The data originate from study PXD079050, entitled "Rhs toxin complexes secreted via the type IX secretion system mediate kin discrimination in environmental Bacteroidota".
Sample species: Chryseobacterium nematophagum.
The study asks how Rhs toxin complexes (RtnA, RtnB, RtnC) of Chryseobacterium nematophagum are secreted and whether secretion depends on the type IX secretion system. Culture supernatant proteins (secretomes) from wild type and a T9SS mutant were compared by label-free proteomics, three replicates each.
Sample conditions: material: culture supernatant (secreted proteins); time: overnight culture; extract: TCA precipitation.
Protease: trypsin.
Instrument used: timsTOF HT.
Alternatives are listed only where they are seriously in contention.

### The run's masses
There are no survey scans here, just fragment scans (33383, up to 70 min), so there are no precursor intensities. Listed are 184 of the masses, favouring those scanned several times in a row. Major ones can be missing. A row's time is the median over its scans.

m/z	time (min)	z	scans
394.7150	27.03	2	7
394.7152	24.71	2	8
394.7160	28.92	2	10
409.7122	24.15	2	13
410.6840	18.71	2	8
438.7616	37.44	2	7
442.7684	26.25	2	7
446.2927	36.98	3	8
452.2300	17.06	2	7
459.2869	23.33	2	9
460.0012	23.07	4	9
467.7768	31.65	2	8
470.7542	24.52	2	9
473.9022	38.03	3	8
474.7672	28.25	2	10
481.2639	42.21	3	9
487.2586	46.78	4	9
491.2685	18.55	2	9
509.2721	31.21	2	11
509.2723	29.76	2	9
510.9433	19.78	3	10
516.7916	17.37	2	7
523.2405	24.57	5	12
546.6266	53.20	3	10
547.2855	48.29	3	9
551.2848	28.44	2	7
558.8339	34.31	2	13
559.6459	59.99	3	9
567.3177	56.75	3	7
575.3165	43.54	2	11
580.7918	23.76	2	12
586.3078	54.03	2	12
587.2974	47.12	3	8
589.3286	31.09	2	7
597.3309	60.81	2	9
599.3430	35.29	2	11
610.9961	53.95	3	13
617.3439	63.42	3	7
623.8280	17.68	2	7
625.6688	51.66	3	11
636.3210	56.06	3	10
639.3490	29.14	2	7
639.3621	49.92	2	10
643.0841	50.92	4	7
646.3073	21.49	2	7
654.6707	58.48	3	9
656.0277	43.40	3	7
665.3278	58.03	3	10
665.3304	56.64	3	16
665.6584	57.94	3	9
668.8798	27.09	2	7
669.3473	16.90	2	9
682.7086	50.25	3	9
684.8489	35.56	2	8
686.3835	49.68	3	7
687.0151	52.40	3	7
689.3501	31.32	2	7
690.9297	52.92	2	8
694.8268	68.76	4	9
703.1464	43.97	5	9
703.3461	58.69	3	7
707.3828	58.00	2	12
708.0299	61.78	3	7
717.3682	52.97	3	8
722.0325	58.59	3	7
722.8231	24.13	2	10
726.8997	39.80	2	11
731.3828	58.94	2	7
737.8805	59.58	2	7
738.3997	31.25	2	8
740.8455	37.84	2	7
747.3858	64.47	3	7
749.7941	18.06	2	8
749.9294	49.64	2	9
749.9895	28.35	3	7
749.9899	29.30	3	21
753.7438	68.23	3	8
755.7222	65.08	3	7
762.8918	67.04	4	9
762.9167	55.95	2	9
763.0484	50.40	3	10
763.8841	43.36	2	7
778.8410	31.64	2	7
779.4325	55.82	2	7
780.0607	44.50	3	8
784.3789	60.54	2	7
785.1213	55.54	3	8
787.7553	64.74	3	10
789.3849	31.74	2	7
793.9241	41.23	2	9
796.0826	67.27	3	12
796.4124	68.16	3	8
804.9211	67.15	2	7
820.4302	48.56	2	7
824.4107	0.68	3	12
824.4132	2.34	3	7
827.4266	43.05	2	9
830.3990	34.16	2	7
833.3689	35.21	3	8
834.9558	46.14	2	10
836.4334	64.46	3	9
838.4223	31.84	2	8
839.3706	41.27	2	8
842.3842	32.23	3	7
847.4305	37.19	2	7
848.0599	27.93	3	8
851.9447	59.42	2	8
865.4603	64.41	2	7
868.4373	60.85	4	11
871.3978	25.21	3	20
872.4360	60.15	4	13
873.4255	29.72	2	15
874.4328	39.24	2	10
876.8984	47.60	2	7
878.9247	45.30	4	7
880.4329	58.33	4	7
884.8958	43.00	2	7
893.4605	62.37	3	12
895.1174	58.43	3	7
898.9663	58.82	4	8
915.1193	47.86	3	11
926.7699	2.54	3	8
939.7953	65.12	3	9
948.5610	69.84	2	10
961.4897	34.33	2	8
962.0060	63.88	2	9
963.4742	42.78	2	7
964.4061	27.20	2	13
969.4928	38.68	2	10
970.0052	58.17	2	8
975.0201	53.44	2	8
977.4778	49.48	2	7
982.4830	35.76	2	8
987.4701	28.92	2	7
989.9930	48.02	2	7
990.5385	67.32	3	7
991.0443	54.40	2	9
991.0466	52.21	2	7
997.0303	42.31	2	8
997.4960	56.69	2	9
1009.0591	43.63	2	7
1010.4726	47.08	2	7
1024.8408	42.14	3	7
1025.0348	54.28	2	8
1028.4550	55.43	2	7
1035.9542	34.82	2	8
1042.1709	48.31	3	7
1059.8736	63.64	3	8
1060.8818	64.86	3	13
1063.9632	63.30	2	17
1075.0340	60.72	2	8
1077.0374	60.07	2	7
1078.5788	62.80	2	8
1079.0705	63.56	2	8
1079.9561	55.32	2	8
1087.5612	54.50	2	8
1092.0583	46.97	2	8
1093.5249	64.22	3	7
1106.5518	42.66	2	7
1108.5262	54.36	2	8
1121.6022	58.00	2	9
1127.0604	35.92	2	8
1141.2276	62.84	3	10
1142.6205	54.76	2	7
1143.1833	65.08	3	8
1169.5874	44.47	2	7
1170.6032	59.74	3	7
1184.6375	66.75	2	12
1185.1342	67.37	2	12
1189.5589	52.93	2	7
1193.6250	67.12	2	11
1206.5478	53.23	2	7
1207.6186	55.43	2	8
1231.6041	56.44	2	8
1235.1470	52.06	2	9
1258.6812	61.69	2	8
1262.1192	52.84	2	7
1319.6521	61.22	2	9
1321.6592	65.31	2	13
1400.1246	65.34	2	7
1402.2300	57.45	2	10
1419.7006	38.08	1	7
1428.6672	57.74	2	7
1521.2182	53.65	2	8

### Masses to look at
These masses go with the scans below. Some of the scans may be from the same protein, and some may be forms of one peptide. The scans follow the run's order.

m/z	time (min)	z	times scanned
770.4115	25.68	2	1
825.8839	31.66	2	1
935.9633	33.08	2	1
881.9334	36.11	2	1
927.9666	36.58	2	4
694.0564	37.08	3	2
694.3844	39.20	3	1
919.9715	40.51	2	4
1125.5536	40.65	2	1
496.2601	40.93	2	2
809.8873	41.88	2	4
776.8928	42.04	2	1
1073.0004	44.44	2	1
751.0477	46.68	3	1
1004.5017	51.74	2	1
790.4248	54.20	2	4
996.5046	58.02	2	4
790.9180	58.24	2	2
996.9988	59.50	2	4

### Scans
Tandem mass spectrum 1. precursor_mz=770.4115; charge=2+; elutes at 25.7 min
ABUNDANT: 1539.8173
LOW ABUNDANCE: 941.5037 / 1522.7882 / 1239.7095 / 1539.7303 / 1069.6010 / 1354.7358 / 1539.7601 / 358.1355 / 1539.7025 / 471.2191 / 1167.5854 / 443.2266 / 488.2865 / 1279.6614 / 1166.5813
Peak identities: y4 488.29 | y8 941.50 | y9 1069.60 | y11 1239.71 | y12 1354.74 | b4 358.14 | b5 471.22 | b11 1166.58 | b12 1279.66 | a5 443.23 | precursor 1539.82 | b11+i 1167.59
First choice: NADGIKPIQDNINK, 99%
From: M13 family peptidase (D1632_14295, A0A3M7L7M8)

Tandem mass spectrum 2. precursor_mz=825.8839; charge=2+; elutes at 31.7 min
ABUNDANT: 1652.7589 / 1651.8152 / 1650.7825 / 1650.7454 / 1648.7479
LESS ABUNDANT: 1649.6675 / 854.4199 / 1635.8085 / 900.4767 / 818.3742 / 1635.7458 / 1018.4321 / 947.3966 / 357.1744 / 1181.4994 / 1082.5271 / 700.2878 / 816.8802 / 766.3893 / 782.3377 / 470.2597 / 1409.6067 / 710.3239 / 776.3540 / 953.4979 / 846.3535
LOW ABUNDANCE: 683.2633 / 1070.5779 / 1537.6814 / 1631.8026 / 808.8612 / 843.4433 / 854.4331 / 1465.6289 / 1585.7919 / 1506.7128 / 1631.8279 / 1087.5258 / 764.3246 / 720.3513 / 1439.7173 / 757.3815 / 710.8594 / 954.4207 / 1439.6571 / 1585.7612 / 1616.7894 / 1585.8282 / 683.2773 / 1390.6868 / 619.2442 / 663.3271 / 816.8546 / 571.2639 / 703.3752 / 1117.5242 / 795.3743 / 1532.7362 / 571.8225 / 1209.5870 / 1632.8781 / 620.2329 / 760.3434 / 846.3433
Peak identities: y5 683.28 | y6 846.35 | y7 947.40 | y8 1018.43 | y9 1181.50 | y11 1409.61 | y12 1537.68 | b3 357.17 | b4 470.26 | y12-H2O^2 760.34 | precursor-H2O^2 816.88 | precursor 1650.75
First choice: IQDLYATYM(ox)NM(ox)QK, 90%
From: M13 family peptidase (D1632_14295, A0A3M7L7M8)

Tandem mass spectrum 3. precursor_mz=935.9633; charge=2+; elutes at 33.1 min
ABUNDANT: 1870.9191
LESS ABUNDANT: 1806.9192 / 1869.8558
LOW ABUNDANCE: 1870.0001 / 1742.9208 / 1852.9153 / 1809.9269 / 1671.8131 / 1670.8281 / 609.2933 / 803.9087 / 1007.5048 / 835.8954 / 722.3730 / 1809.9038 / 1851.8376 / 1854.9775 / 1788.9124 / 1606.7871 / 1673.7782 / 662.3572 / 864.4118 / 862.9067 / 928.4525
Peak identities: y5 609.29 | y6 722.37 | y9 1007.50 | y15^2 835.90 | b8 864.41 | b16^2 862.91 | y15-CH4SO 1606.79 | precursor 1870.92
First choice: TVM(ox)ATTDKGLDISLM(ox)DK, 90%
From: M13 family peptidase (D1632_14295, A0A3M7L7M8)

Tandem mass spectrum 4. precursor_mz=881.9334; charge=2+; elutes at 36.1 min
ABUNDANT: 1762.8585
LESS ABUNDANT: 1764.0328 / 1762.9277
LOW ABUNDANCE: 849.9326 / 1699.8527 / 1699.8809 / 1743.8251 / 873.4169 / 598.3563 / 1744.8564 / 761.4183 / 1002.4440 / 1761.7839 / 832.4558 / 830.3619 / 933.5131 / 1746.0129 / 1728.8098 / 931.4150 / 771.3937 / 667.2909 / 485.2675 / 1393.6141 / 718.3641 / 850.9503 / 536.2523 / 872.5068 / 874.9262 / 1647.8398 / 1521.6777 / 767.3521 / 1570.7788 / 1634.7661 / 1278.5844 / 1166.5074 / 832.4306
Peak identities: y4 536.25 | y5 667.29 | y6 830.36 | y7 931.42 | y8 1002.44 | y10 1278.58 | y11 1393.61 | y12 1521.68 | y13 1634.77 | b4 485.27 | b5 598.36 | b6 761.42 | b7 832.46 | b8 933.51 | precursor-CH4SO^2 849.93 | precursor-NH3^2 873.42 | precursor 1762.86
First choice: KIQDLYATYMNM(ox)QK, 90%; alternatively KIQDLYATYM(ox)NMQK, 5%
Same sequence; the site is what is uncertain.
From: M13 family peptidase (D1632_14295, A0A3M7L7M8)

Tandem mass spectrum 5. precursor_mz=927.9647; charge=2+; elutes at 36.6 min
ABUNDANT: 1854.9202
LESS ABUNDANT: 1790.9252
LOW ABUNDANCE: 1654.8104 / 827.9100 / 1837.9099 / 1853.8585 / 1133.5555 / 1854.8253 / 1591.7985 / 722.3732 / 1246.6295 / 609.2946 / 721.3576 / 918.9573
Compared with scan 3, this peptide measures about 16.00 Da lighter. Shared peaks include scan 3's y5 and y6. Shifted by that mass, divided by the ion's charge: scan 3's y15^2 to 827.91.
Peak identities: y5 609.29 | y6 722.37 | y15 1654.81 | y15^2 827.91 | b11 1133.56 | b12 1246.63 | precursor-H2O^2 918.96 | precursor 1854.92
First choice: TVMATTDKGLDISLM(ox)DK, 60%; alternatively anything else, 40%
From: M13 family peptidase (D1632_14295, A0A3M7L7M8), if the peptide is right

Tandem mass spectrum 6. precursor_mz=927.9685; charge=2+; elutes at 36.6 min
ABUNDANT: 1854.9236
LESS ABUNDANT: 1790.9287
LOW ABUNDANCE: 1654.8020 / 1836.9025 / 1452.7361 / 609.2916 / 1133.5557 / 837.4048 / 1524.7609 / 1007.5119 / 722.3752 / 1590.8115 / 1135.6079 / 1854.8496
Relative to scan 3, the neutral mass is about 15.99 Da lighter. Shared peaks include scan 3's y5, y6 and y9.
Peak identities: y5 609.29 | y6 722.38 | y7 837.40 | y9 1007.51 | y10 1135.61 | y13 1452.74 | y15 1654.80 | b11 1133.56 | y15-CH4SO 1590.81 | precursor 1854.92
First choice: TVMATTDKGLDISLM(ox)DK, 90%
From: M13 family peptidase (D1632_14295, A0A3M7L7M8)

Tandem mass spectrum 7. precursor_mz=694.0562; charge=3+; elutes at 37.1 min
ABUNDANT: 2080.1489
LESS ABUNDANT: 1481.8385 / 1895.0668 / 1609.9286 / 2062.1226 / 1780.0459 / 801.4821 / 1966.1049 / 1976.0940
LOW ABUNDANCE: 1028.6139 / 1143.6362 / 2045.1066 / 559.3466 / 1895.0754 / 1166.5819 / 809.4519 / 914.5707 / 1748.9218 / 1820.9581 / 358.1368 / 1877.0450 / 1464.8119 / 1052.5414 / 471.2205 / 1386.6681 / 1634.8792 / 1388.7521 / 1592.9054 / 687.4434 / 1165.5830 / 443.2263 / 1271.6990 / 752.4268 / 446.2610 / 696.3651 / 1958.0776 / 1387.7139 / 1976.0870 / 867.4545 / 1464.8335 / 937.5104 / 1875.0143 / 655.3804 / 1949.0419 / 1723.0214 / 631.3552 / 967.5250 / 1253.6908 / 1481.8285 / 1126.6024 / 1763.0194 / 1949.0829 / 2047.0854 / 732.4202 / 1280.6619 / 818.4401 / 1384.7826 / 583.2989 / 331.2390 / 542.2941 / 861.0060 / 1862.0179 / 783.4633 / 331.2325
Compared with scan 1, the neutral mass is about 540.34 Da heavier. Shared peaks include that scan's b4, b5 and b11. Shifted by that mass: scan 1's y4 to 1028.61 (y9 here), y8 to 1481.83 (y13 here), y9 to 1609.93 (y14 here), y11 to 1780.05 (y16 here), y12 to 1895.07 (y17 here).
Peak identities: y3 331.23 | y4 446.26 | y5 559.35 | y6 687.44 | y7 801.48 | y8 914.57 | y9 1028.61 | y10 1143.64 | y11 1271.70 | y12 1384.78 | y13 1481.83 | y14 1609.93 | y15 1723.02 | y16 1780.05 | y17 1895.07 | y18 1966.10 | b4 358.14 | b5 471.22 | b7 696.37 | b8 809.45 | b9 937.51 | b10 1052.54 | b11 1166.58 | b15 1634.88 | b17 1820.96 | b18^2 967.53 | y10-NH3 1126.60 | y11-H2O 1253.69 | y13-NH3 1464.81 | y13-H2O^2 732.42 | y14-NH3 1592.91 | y16-NH3 1763.02 | y17-H2O 1877.05 | y18-NH3 1949.08 | a5 443.23 | precursor 2080.15
First choice: NADGIKPIQDNINKIDAIK, 99%
From: M13 family peptidase (D1632_14295, A0A3M7L7M8)

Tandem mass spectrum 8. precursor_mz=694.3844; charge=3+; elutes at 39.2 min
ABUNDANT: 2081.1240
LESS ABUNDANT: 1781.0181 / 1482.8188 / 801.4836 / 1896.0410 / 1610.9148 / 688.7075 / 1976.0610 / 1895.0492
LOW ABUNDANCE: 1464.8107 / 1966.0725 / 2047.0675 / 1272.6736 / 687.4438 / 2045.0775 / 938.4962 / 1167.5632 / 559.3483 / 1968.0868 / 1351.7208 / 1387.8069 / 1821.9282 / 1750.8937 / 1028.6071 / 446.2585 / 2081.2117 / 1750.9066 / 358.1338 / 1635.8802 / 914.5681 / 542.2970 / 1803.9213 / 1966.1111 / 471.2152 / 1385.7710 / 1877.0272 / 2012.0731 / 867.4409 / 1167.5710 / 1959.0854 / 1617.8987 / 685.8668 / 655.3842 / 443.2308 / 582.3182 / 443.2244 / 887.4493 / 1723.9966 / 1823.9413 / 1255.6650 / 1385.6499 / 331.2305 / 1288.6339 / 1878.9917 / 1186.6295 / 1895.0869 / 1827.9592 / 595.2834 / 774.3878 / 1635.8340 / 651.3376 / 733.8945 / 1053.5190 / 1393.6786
Relative to scan 7, this peptide measures about 0.98 Da heavier. Recurring here: scan 7's b5, y3, y4, y5, y6, y7, y8 and y9. Shifted by that mass: that scan's b9 to 938.50, b10 to 1053.52, b11 to 1167.56, b15 to 1635.88, b17 to 1821.93.
Peak identities: y3 331.23 | y4 446.26 | y5 559.35 | y6 687.44 | y7 801.48 | y8 914.57 | y9 1028.61 | y11 1272.67 | y12 1385.77 | y13 1482.82 | y14 1610.91 | y15 1724.00 | y16 1781.02 | y17 1896.04 | b4 358.13 | b5 471.22 | b9 938.50 | b10 1053.52 | b11 1167.56 | b15 1635.88 | b16 1750.89 | b17 1821.93 | y11-NH3 1255.67 | y13-H2O 1464.81 | y17-NH3 1878.99 | b16-NH3^2 867.44 | b17-H2O 1803.92 | a5 443.22 | precursor-NH3^3 688.71 | precursor 2081.12
First choice: NADGIKPIQ(deam)DNINKIDAIK, 99%
From: M13 family peptidase (D1632_14295, A0A3M7L7M8)

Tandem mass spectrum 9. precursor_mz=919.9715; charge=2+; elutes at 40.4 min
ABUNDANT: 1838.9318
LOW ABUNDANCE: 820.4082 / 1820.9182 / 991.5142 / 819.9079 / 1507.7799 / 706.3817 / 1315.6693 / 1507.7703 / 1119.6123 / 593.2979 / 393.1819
Against scan 6, this peptide measures about 15.99 Da lighter. Shifted by that mass: that scan's y5 to 593.30, y6 to 706.38, y9 to 991.51, y10 to 1119.61.
Peak identities: y3 393.18 | y5 593.30 | y6 706.38 | y9 991.51 | y10 1119.61 | y14 1507.77 | y15^2 819.91 | b13-H2O 1315.67 | precursor 1838.93 | y15^2+i 820.41
First choice: TVMATTDKGLDISLMDK, 90%
From: M13 family peptidase (D1632_14295, A0A3M7L7M8)

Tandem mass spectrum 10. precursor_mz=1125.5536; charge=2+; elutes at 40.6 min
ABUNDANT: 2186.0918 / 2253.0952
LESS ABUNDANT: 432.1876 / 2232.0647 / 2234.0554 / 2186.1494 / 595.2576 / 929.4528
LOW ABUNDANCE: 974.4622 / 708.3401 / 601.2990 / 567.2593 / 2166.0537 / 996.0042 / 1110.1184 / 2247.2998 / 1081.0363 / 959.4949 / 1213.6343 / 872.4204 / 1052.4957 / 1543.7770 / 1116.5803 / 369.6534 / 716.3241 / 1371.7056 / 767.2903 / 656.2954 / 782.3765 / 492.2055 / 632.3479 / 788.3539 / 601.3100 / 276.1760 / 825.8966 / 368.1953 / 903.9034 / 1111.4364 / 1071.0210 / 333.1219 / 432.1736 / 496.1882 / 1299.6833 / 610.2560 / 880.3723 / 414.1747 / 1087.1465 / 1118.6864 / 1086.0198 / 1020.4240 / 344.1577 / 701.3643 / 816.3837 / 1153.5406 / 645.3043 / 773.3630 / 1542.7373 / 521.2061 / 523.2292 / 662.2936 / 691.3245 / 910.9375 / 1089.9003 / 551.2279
Peak identities: y4 601.30 | y5 716.32 | y6 872.42 | y7 929.45 | y11 1299.68 | y14 1542.74 | y17^2 959.49 | b3 333.12 | b4 432.19 | b5 595.26 | b6 708.34 | b8 880.37 | b19^2 1052.50 | b4-CH4SO 368.20 | b4-H2O 414.17 | b6-NH3 691.32 | b7-CH4SO 701.36 | b10-CH4SO 974.46 | b16-H2O^2 816.38 | a5 567.26
First choice: M(ox)NAVYLGDASLGLGRDYYQK, 99%
From: M13 family peptidase (D1632_14295, A0A3M7L7M8)

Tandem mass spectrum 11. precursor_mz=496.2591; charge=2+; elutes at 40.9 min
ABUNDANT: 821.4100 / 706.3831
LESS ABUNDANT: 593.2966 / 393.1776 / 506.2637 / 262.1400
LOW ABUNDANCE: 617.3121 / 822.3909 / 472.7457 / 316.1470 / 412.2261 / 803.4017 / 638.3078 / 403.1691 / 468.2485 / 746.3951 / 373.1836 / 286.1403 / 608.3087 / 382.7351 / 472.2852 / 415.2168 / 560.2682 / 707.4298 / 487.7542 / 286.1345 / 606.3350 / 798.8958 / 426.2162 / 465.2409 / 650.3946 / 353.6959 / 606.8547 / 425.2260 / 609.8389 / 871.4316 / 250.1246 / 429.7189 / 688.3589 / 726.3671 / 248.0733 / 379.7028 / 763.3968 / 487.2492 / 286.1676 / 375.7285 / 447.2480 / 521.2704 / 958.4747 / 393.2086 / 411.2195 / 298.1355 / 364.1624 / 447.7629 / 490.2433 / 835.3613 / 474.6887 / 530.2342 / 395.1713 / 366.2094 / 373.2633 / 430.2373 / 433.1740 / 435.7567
Compared with scan 9, this peptide measures about 847.42 Da lighter. Shared peaks include scan 9's y3, y5 and y6.
Peak identities: y2 262.14 | y3 393.18 | y4 506.26 | y5 593.30 | y6 706.38 | y6^2 353.70 | y7 821.41 | b3 286.14 | y7-H2O 803.40 | b5-H2O 468.25 | precursor-H2O^2 487.25 | precursor-NH3^2 487.75
First choice: GLDISLMDK, 99%
From: M13 family peptidase (D1632_14295, A0A3M7L7M8)

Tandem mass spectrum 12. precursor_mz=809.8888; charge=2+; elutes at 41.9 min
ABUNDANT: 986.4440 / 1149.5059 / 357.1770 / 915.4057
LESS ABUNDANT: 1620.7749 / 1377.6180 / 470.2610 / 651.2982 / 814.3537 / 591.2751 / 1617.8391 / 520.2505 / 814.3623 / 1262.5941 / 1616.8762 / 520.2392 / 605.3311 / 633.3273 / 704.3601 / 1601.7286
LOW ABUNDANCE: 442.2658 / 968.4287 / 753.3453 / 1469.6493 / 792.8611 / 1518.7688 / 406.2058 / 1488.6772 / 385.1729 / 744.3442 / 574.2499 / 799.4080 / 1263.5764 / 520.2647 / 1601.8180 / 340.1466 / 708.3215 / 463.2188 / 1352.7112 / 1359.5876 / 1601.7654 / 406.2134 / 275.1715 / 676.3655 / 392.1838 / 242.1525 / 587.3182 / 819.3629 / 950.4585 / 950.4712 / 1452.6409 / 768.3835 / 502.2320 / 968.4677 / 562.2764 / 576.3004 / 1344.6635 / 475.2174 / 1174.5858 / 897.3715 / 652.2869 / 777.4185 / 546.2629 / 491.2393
Compared with scan 2, the neutral mass is about 31.99 Da lighter. The peaks in common include that scan's b3 and b4. Shifted by that mass: that scan's y5 to 651.30, y6 to 814.36, y7 to 915.41, y8 to 986.44, y9 to 1149.51.
Peak identities: y2 275.17 | y3 406.21 | y4 520.25 | y5 651.30 | y6 814.36 | y7 915.41 | y8 986.44 | y9 1149.51 | y10 1262.59 | y11 1377.62 | y12^2 753.35 | b2 242.15 | b3 357.18 | b4 470.26 | b5 633.33 | b6 704.36 | b8 968.47 | y8-H2O 968.43 | y12-H2O^2 744.34 | b3-NH3 340.15 | b8-H2O 950.46 | a4 442.27 | a5 605.33 | a6 676.37 | internal-DLY 392.18 | internal-DLYA 463.22 | internal-QDLY 520.24
First choice: IQDLYATYMNMQK, 99%
From: M13 family peptidase (D1632_14295, A0A3M7L7M8)

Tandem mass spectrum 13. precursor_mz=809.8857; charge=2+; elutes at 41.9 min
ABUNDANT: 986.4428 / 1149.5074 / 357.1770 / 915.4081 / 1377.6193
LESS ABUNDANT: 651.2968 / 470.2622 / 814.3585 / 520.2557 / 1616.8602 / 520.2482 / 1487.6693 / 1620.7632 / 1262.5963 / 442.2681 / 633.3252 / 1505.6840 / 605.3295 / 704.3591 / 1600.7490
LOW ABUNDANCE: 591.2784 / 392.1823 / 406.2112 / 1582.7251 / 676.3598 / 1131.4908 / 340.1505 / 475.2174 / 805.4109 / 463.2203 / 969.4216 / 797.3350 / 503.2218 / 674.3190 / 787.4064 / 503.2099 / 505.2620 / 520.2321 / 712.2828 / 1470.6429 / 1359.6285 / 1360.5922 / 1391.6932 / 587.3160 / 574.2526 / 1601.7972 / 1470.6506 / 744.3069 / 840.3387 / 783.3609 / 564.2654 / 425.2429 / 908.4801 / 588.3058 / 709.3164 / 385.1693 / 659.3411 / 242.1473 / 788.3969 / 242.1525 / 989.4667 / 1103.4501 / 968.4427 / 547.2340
The same precursor as scan 12 and at about the same time. The peaks in common include that scan's y4, y5, y6, y7, y8, y9, y10 and y11.
Peak identities: y3 406.21 | y4 520.26 | y5 651.30 | y6 814.36 | y7 915.41 | y8 986.44 | y9 1149.51 | y10 1262.60 | y11 1377.62 | y12 1505.68 | b2 242.15 | b3 357.18 | b4 470.26 | b5 633.33 | b6 704.36 | b7 805.41 | y6-NH3 797.34 | y8-H2O 968.44 | y8-NH3 969.42 | y9-H2O 1131.49 | y11-NH3 1360.59 | y12-H2O 1487.67 | b3-NH3 340.15 | b7-H2O 787.41 | a4 442.27 | a5 605.33 | internal-DLY 392.18 | internal-DLYA 463.22
First choice: IQDLYATYMNMQK, 99%
From: M13 family peptidase (D1632_14295, A0A3M7L7M8)

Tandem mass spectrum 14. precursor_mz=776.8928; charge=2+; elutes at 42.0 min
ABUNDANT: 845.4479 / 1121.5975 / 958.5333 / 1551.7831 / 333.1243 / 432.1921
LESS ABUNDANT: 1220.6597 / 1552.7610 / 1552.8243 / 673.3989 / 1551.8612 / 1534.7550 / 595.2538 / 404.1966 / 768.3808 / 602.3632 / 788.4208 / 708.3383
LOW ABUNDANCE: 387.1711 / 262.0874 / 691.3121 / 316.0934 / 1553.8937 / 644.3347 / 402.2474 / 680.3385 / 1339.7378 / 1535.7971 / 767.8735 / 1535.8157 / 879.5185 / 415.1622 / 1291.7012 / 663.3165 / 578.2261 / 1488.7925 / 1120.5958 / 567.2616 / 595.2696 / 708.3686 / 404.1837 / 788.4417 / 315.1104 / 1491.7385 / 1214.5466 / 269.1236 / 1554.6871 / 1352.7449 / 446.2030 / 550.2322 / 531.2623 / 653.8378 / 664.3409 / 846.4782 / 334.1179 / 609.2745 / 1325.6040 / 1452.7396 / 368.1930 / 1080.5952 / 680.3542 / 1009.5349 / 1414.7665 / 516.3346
Against scan 10, this peptide measures about 697.32 Da lighter. Recurring here: that scan's b3, b4, b5 and b6. Shifted by that mass: that scan's y11 to 602.36 (y6 here).
Peak identities: y4 402.25 | y6 602.36 | y7 673.40 | y8 788.42 | y9 845.45 | y10 958.53 | y11 1121.60 | y12 1220.66 | y13 1291.70 | b2 262.09 | b3 333.12 | b4 432.19 | b5 595.25 | b6 708.34 | b3-CH4SO 269.12 | b3-H2O 315.11 | b3-NH3 316.09 | b4-CH4SO 368.19 | b4-NH3 415.16 | b5-NH3 578.23 | b6-NH3 691.31 | a4 404.20 | a5 567.26 | precursor-NH3^2 768.38
First choice: M(ox)NAVYLGDASLGLGR, 99%
From: M13 family peptidase (D1632_14295, A0A3M7L7M8)

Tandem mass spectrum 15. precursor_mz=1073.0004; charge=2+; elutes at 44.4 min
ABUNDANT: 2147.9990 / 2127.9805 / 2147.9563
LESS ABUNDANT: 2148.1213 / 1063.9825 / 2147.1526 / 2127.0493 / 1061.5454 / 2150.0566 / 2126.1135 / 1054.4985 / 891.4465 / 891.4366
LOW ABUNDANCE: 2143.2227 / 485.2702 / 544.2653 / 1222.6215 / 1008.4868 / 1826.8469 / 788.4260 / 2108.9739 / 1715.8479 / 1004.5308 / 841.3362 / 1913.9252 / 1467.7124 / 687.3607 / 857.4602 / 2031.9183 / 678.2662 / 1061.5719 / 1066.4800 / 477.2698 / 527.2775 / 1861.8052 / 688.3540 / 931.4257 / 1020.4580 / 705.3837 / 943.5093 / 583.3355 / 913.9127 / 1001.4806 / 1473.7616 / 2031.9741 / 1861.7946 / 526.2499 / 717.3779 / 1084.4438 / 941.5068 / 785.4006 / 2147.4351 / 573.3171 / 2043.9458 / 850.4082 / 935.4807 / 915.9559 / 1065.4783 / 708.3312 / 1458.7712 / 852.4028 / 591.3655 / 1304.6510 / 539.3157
Peak identities: y4 477.27 | y6 705.38 | y8 891.45 | y9 1004.53 | y10 1061.55 | y12 1304.65 | y13 1467.71 | y15 1715.85 | y18^2 1008.49 | b6 678.27 | b7 841.34 | b9 1084.44 | y5-NH3 573.32 | y6-H2O 687.36 | y6-NH3 688.35 | precursor-H2O^2 1063.98
First choice: EGENTFYGWGIDADLKDSK, 99%
From: M13 family peptidase (D1632_14295, A0A3M7L7M8)

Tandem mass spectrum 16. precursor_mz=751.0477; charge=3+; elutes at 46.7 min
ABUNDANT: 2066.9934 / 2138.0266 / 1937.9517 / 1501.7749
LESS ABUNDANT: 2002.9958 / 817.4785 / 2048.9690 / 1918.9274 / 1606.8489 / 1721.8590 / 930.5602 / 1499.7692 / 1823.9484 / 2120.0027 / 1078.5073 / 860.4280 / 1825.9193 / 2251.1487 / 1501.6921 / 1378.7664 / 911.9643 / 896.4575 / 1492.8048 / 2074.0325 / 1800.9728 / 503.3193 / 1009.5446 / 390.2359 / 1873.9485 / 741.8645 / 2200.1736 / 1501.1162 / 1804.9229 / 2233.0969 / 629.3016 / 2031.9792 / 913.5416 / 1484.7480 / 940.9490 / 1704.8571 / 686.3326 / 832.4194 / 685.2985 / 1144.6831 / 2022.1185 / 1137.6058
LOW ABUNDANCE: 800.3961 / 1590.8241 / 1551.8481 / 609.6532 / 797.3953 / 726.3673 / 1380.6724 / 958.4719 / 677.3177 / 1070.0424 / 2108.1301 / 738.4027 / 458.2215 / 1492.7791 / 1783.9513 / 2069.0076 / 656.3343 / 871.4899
Peak identities: y3 390.24 | y4 503.32 | y7 817.48 | y8 930.56 | y12 1378.77 | y13 1492.80 | y14 1606.85 | y16^2 911.96 | y17 1937.95 | y18 2066.99 | y19 2138.03 | y8-NH3 913.54 | y15-NH3 1704.86 | y16-H2O 1804.92 | y17-CH4SO 1873.95 | y18-CH4SO 2003.00 | y18-H2O 2048.97 | y19-CH4SO 2074.03 | y19-H2O 2120.00
First choice: LAEDTDNNSM(ox)TILNSLLKDK, 99%
From: M13 family peptidase (D1632_14295, A0A3M7L7M8)

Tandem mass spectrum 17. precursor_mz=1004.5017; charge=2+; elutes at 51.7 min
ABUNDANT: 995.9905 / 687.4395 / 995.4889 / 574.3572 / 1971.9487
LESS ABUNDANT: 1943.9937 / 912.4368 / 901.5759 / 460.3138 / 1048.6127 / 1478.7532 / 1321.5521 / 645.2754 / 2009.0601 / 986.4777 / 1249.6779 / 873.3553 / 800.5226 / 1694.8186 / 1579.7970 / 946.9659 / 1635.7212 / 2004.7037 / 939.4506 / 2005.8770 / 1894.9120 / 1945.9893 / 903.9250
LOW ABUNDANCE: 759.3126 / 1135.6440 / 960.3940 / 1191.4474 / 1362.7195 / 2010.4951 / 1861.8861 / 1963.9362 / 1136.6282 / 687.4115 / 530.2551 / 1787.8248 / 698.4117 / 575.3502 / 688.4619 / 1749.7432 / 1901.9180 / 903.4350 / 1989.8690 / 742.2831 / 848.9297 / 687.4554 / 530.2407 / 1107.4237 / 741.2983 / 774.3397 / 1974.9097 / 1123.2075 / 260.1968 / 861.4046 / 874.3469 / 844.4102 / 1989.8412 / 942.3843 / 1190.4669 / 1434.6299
Relative to scan 16, this peptide measures about 243.13 Da lighter. Shifted by that mass: that scan's y7 to 574.36 (y5 here), y8 to 687.44 (y6 here), y12 to 1135.64 (y10 here), y13 to 1249.68 (y11 here), y17 to 1694.82 (y15 here).
Peak identities: y2 260.20 | y4 460.31 | y5 574.36 | y6 687.44 | y7 800.52 | y8 901.58 | y9 1048.61 | y10 1135.64 | y11 1249.68 | y13 1478.75 | y14 1579.80 | y15 1694.82 | y16^2 912.44 | y17 1894.91 | b5 530.24 | b6 645.28 | b7 759.31 | b8 873.36 | b9 960.39 | b10 1107.42 | b12 1321.55 | b13 1434.63 | b15 1635.72 | b17 1861.89 | y16-H2O^2 903.44 | y16-NH3^2 903.93 | y17-NH3^2 939.45 | b7-H2O 741.30 | b7-NH3 742.28 | b9-H2O 942.38 | b11-H2O 1190.47 | b11-NH3 1191.45 | precursor-H2O^2 995.49 | precursor-NH3^2 995.99
First choice: LAEDTDNNSM(ox)TILNSLLK, 99%
From: M13 family peptidase (D1632_14295, A0A3M7L7M8)

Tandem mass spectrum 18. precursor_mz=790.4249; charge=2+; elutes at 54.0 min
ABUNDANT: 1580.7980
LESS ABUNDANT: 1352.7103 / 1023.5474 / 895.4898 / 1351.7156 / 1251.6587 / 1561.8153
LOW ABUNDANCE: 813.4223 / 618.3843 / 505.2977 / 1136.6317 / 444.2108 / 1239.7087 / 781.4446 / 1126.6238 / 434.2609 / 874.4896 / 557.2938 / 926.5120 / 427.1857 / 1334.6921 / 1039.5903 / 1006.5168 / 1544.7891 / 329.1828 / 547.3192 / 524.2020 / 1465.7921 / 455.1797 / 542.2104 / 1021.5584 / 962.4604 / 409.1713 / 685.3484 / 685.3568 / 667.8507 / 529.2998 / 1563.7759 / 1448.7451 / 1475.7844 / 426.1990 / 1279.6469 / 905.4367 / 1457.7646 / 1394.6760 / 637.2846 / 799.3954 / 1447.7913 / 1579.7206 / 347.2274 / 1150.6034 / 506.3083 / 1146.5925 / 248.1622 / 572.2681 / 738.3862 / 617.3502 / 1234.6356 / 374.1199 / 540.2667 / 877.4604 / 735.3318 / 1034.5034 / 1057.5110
Peak identities: y2 248.16 | y3 347.23 | y4 434.26 | y5 505.30 | y6 618.38 | y7 781.44 | y8 895.49 | y9 1023.55 | y10 1136.63 | y11 1251.66 | y12 1352.71 | y13 1465.79 | b3 329.18 | b4 444.21 | b5 557.29 | b6 685.35 | b7 799.40 | b8 962.46 | b10 1146.59 | y9-NH3 1006.52 | y11-NH3 1234.64 | y12-H2O 1334.69 | y12-H2O^2 667.85 | y13-H2O 1447.79 | b4-H2O 426.20 | b4-NH3 427.19 | b5-NH3 540.27 | a5 529.30
First choice: NLTDLQNYLASVTK, 99%
From: M13 family peptidase (D1632_14295, A0A3M7L7M8)

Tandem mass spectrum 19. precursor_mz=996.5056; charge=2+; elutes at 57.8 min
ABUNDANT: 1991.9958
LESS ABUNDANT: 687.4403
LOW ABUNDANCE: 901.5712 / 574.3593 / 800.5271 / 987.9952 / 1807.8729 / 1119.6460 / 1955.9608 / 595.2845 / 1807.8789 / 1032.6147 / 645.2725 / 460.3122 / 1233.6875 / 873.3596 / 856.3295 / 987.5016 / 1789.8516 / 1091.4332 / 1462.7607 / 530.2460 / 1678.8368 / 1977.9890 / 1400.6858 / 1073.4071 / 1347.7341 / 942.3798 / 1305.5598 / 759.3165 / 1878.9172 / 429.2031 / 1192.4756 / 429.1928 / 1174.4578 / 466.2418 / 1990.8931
Relative to scan 17, the neutral mass is about 15.99 Da lighter. Shared peaks include scan 17's b6, b7, b8, y4, y5, y6, y7 and y8. Moved by the same mass: scan 17's b10 to 1091.43, b12 to 1305.56, y9 to 1032.61, y10 to 1119.65, y11 to 1233.69.
Peak identities: y4 460.31 | y5 574.36 | y6 687.44 | y7 800.53 | y8 901.57 | y9 1032.61 | y10 1119.65 | y11 1233.69 | y12 1347.73 | y13 1462.76 | y15 1678.84 | y16 1807.87 | y17 1878.92 | b4 429.20 | b5 530.25 | b6 645.27 | b7 759.32 | b8 873.36 | b10 1091.43 | b11 1192.48 | b12 1305.56 | y16-H2O 1789.85 | b8-NH3 856.33 | b9-H2O 942.38 | b11-H2O 1174.46 | precursor-H2O^2 987.50 | precursor-NH3^2 988.00 | precursor 1992.00
First choice: LAEDTDNNSMTILNSLLK, 99%
From: M13 family peptidase (D1632_14295, A0A3M7L7M8)

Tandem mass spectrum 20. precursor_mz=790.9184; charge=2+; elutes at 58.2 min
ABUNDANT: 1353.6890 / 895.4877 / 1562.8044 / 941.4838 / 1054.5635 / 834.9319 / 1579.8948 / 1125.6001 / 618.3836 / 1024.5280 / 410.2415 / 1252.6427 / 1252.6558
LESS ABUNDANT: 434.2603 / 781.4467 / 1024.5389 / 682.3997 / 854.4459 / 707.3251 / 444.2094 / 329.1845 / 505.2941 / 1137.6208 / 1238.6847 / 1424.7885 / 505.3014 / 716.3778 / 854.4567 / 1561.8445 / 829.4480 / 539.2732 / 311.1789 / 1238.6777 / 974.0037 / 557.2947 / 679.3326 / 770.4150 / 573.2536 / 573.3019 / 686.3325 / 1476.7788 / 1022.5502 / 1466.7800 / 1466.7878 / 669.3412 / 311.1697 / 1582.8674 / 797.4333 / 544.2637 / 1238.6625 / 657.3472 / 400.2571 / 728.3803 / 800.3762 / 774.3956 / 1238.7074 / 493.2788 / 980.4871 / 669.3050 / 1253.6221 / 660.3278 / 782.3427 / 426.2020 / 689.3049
Compared with scan 18, the neutral mass is about 0.99 Da heavier. The peaks in common include scan 18's b3, b4, b5, y4, y5, y6, y7 and y8. Shifted by that mass: that scan's b6 to 686.33, b7 to 800.38, y9 to 1024.53, y10 to 1137.62, y11 to 1252.64.
Peak identities: y4 434.26 | y5 505.30 | y6 618.38 | y7 781.45 | y8 895.49 | y9 1024.53 | y10 1137.62 | y11 1252.64 | y12 1353.69 | y13 1466.78 | b3 329.18 | b4 444.21 | b5 557.29 | b6 686.33 | b7 800.38 | b3-H2O 311.17 | b4-H2O 426.20 | b6-NH3 669.31
First choice: NLTDLQ(deam)NYLASVTK, 99%
From: M13 family peptidase (D1632_14295, A0A3M7L7M8)

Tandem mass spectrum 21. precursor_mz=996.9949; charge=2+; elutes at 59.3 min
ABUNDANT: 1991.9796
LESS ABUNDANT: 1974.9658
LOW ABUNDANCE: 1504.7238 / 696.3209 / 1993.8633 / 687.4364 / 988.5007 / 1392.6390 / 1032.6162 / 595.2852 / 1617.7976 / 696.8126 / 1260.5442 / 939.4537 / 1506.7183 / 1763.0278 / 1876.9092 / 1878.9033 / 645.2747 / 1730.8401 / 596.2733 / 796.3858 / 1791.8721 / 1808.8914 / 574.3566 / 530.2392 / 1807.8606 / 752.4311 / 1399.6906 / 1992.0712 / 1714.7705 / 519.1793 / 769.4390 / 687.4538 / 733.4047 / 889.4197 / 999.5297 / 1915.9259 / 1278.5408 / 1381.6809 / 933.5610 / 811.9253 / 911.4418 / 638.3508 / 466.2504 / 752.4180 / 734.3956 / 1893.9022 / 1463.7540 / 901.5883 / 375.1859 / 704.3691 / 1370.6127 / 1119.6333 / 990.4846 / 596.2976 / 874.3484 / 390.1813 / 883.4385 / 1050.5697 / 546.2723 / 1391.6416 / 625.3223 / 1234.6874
Compared with scan 19, this peptide measures about 0.98 Da heavier. Recurring here: scan 19's b5, b6, y5, y6, y8, y9 and y10. Moved by the same mass: scan 19's b8 to 874.35, y11 to 1234.69, y13 to 1463.75.
Peak identities: y5 574.36 | y6 687.44 | y8 901.59 | y9 1032.62 | y10 1119.63 | y11 1234.69 | y13 1463.75 | y16 1808.89 | b5 530.24 | b6 645.27 | b8 874.35
First choice: LAEDTDNN(deam)SMTILNSLLK, 80%; alternatively LAEDTDN(deam)NSMTILNSLLK, 10%
Same sequence; the site is what is uncertain.
From: M13 family peptidase (D1632_14295, A0A3M7L7M8)

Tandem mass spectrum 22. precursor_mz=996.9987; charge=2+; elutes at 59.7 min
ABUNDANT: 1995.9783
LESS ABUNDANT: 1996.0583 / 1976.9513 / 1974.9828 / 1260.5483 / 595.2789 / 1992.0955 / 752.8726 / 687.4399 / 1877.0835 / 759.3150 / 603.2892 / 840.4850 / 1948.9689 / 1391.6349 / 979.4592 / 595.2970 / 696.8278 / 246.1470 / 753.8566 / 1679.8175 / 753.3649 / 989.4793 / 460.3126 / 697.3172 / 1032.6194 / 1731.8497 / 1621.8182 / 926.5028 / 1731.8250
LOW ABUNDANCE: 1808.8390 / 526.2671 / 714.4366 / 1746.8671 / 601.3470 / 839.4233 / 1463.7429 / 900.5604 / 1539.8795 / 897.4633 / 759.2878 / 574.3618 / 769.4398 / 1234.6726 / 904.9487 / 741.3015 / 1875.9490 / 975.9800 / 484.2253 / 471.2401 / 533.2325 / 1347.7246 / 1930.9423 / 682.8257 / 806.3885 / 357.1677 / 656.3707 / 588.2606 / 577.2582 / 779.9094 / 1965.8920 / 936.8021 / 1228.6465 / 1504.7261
Against scan 19, this peptide measures about 0.99 Da heavier. Shared peaks include that scan's b7, y4, y5, y6 and y9. Shifted by that mass: scan 19's y11 to 1234.67, y13 to 1463.74, y15 to 1679.82, y16 to 1808.84.
Peak identities: y4 460.31 | y5 574.36 | y6 687.44 | y9 1032.62 | y11 1234.67 | y13 1463.74 | y15 1679.82 | y16 1808.84 | b7 759.32 | b7-H2O 741.30
First choice: LAEDTDNN(deam)SMTILNSLLK, 80%; alternatively anything else, 20%
From: M13 family peptidase (D1632_14295, A0A3M7L7M8), if the peptide is right

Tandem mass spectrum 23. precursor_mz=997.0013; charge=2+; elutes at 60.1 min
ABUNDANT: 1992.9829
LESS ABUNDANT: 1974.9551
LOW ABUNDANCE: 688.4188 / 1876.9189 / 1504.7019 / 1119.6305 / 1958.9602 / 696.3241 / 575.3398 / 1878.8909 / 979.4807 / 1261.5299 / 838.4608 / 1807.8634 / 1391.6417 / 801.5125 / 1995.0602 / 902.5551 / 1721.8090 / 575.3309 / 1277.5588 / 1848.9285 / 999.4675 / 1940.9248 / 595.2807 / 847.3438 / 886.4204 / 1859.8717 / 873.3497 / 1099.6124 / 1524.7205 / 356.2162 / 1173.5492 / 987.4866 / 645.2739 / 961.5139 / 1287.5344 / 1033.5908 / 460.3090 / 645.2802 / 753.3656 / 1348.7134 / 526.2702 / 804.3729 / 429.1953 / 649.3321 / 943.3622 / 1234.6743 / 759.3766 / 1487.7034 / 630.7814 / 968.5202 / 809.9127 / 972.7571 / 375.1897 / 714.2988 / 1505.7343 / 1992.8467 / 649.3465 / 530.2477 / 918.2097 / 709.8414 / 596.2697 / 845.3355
Relative to scan 19, this peptide measures about 0.99 Da heavier. Recurring here: scan 19's b4, b5, b6, b8 and y4. Moved by the same mass: that scan's y5 to 575.34, y6 to 688.42, y7 to 801.51, y8 to 902.56, y9 to 1033.59.
Peak identities: y4 460.31 | y5 575.34 | y6 688.42 | y7 801.51 | y8 902.56 | y9 1033.59 | y11 1234.67 | y12 1348.71 | b4 429.20 | b5 530.25 | b6 645.27 | b8 873.35 | b9-NH3 943.36 | b12-H2O 1287.53 | precursor 1992.98
First choice: LAEDTDNNSMTILN(deam)SLLK, 90%
From: M13 family peptidase (D1632_14295, A0A3M7L7M8)

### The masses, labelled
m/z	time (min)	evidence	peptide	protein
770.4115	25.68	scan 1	NADGIKPIQDNINK	M13 family peptidase (A0A3M7L7M8)
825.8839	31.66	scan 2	IQDLYATYM(ox)NM(ox)QK	M13 family peptidase (A0A3M7L7M8)
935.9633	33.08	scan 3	TVM(ox)ATTDKGLDISLM(ox)DK	M13 family peptidase (A0A3M7L7M8)
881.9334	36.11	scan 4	KIQDLYATYMNM(ox)QK (site uncertain)	M13 family peptidase (A0A3M7L7M8)
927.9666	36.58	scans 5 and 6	TVMATTDKGLDISLM(ox)DK	M13 family peptidase (A0A3M7L7M8)
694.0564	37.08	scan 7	NADGIKPIQDNINKIDAIK	M13 family peptidase (A0A3M7L7M8)
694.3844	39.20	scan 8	NADGIKPIQ(deam)DNINKIDAIK	M13 family peptidase (A0A3M7L7M8)
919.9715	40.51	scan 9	TVMATTDKGLDISLMDK	M13 family peptidase (A0A3M7L7M8)
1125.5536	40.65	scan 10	M(ox)NAVYLGDASLGLGRDYYQK	M13 family peptidase (A0A3M7L7M8)
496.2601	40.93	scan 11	GLDISLMDK	M13 family peptidase (A0A3M7L7M8)
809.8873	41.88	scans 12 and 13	IQDLYATYMNMQK	M13 family peptidase (A0A3M7L7M8)
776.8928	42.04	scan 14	M(ox)NAVYLGDASLGLGR	M13 family peptidase (A0A3M7L7M8)
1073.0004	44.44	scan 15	EGENTFYGWGIDADLKDSK	M13 family peptidase (A0A3M7L7M8)
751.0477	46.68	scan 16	LAEDTDNNSM(ox)TILNSLLKDK	M13 family peptidase (A0A3M7L7M8)
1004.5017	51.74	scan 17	LAEDTDNNSM(ox)TILNSLLK	M13 family peptidase (A0A3M7L7M8)
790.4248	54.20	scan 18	NLTDLQNYLASVTK	M13 family peptidase (A0A3M7L7M8)
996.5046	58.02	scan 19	LAEDTDNNSMTILNSLLK	M13 family peptidase (A0A3M7L7M8)
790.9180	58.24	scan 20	NLTDLQ(deam)NYLASVTK	M13 family peptidase (A0A3M7L7M8)
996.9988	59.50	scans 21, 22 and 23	LAEDTDNNSMTILN(deam)SLLK	M13 family peptidase (A0A3M7L7M8)

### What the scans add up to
- Scans 1, 2, 3, 4, 6, 7, 8, 9, 10, 11, 12, 13, 14, 15, 16, 17, 18, 19, 20, 21 and 23: 12 peptides of M13 family peptidase (D1632_14295, A0A3M7L7M8). These scans cover residues 29-45, 80-99, 108-121 and 123-194 of its 685 residues. Scans 5 and 22 may belong here too.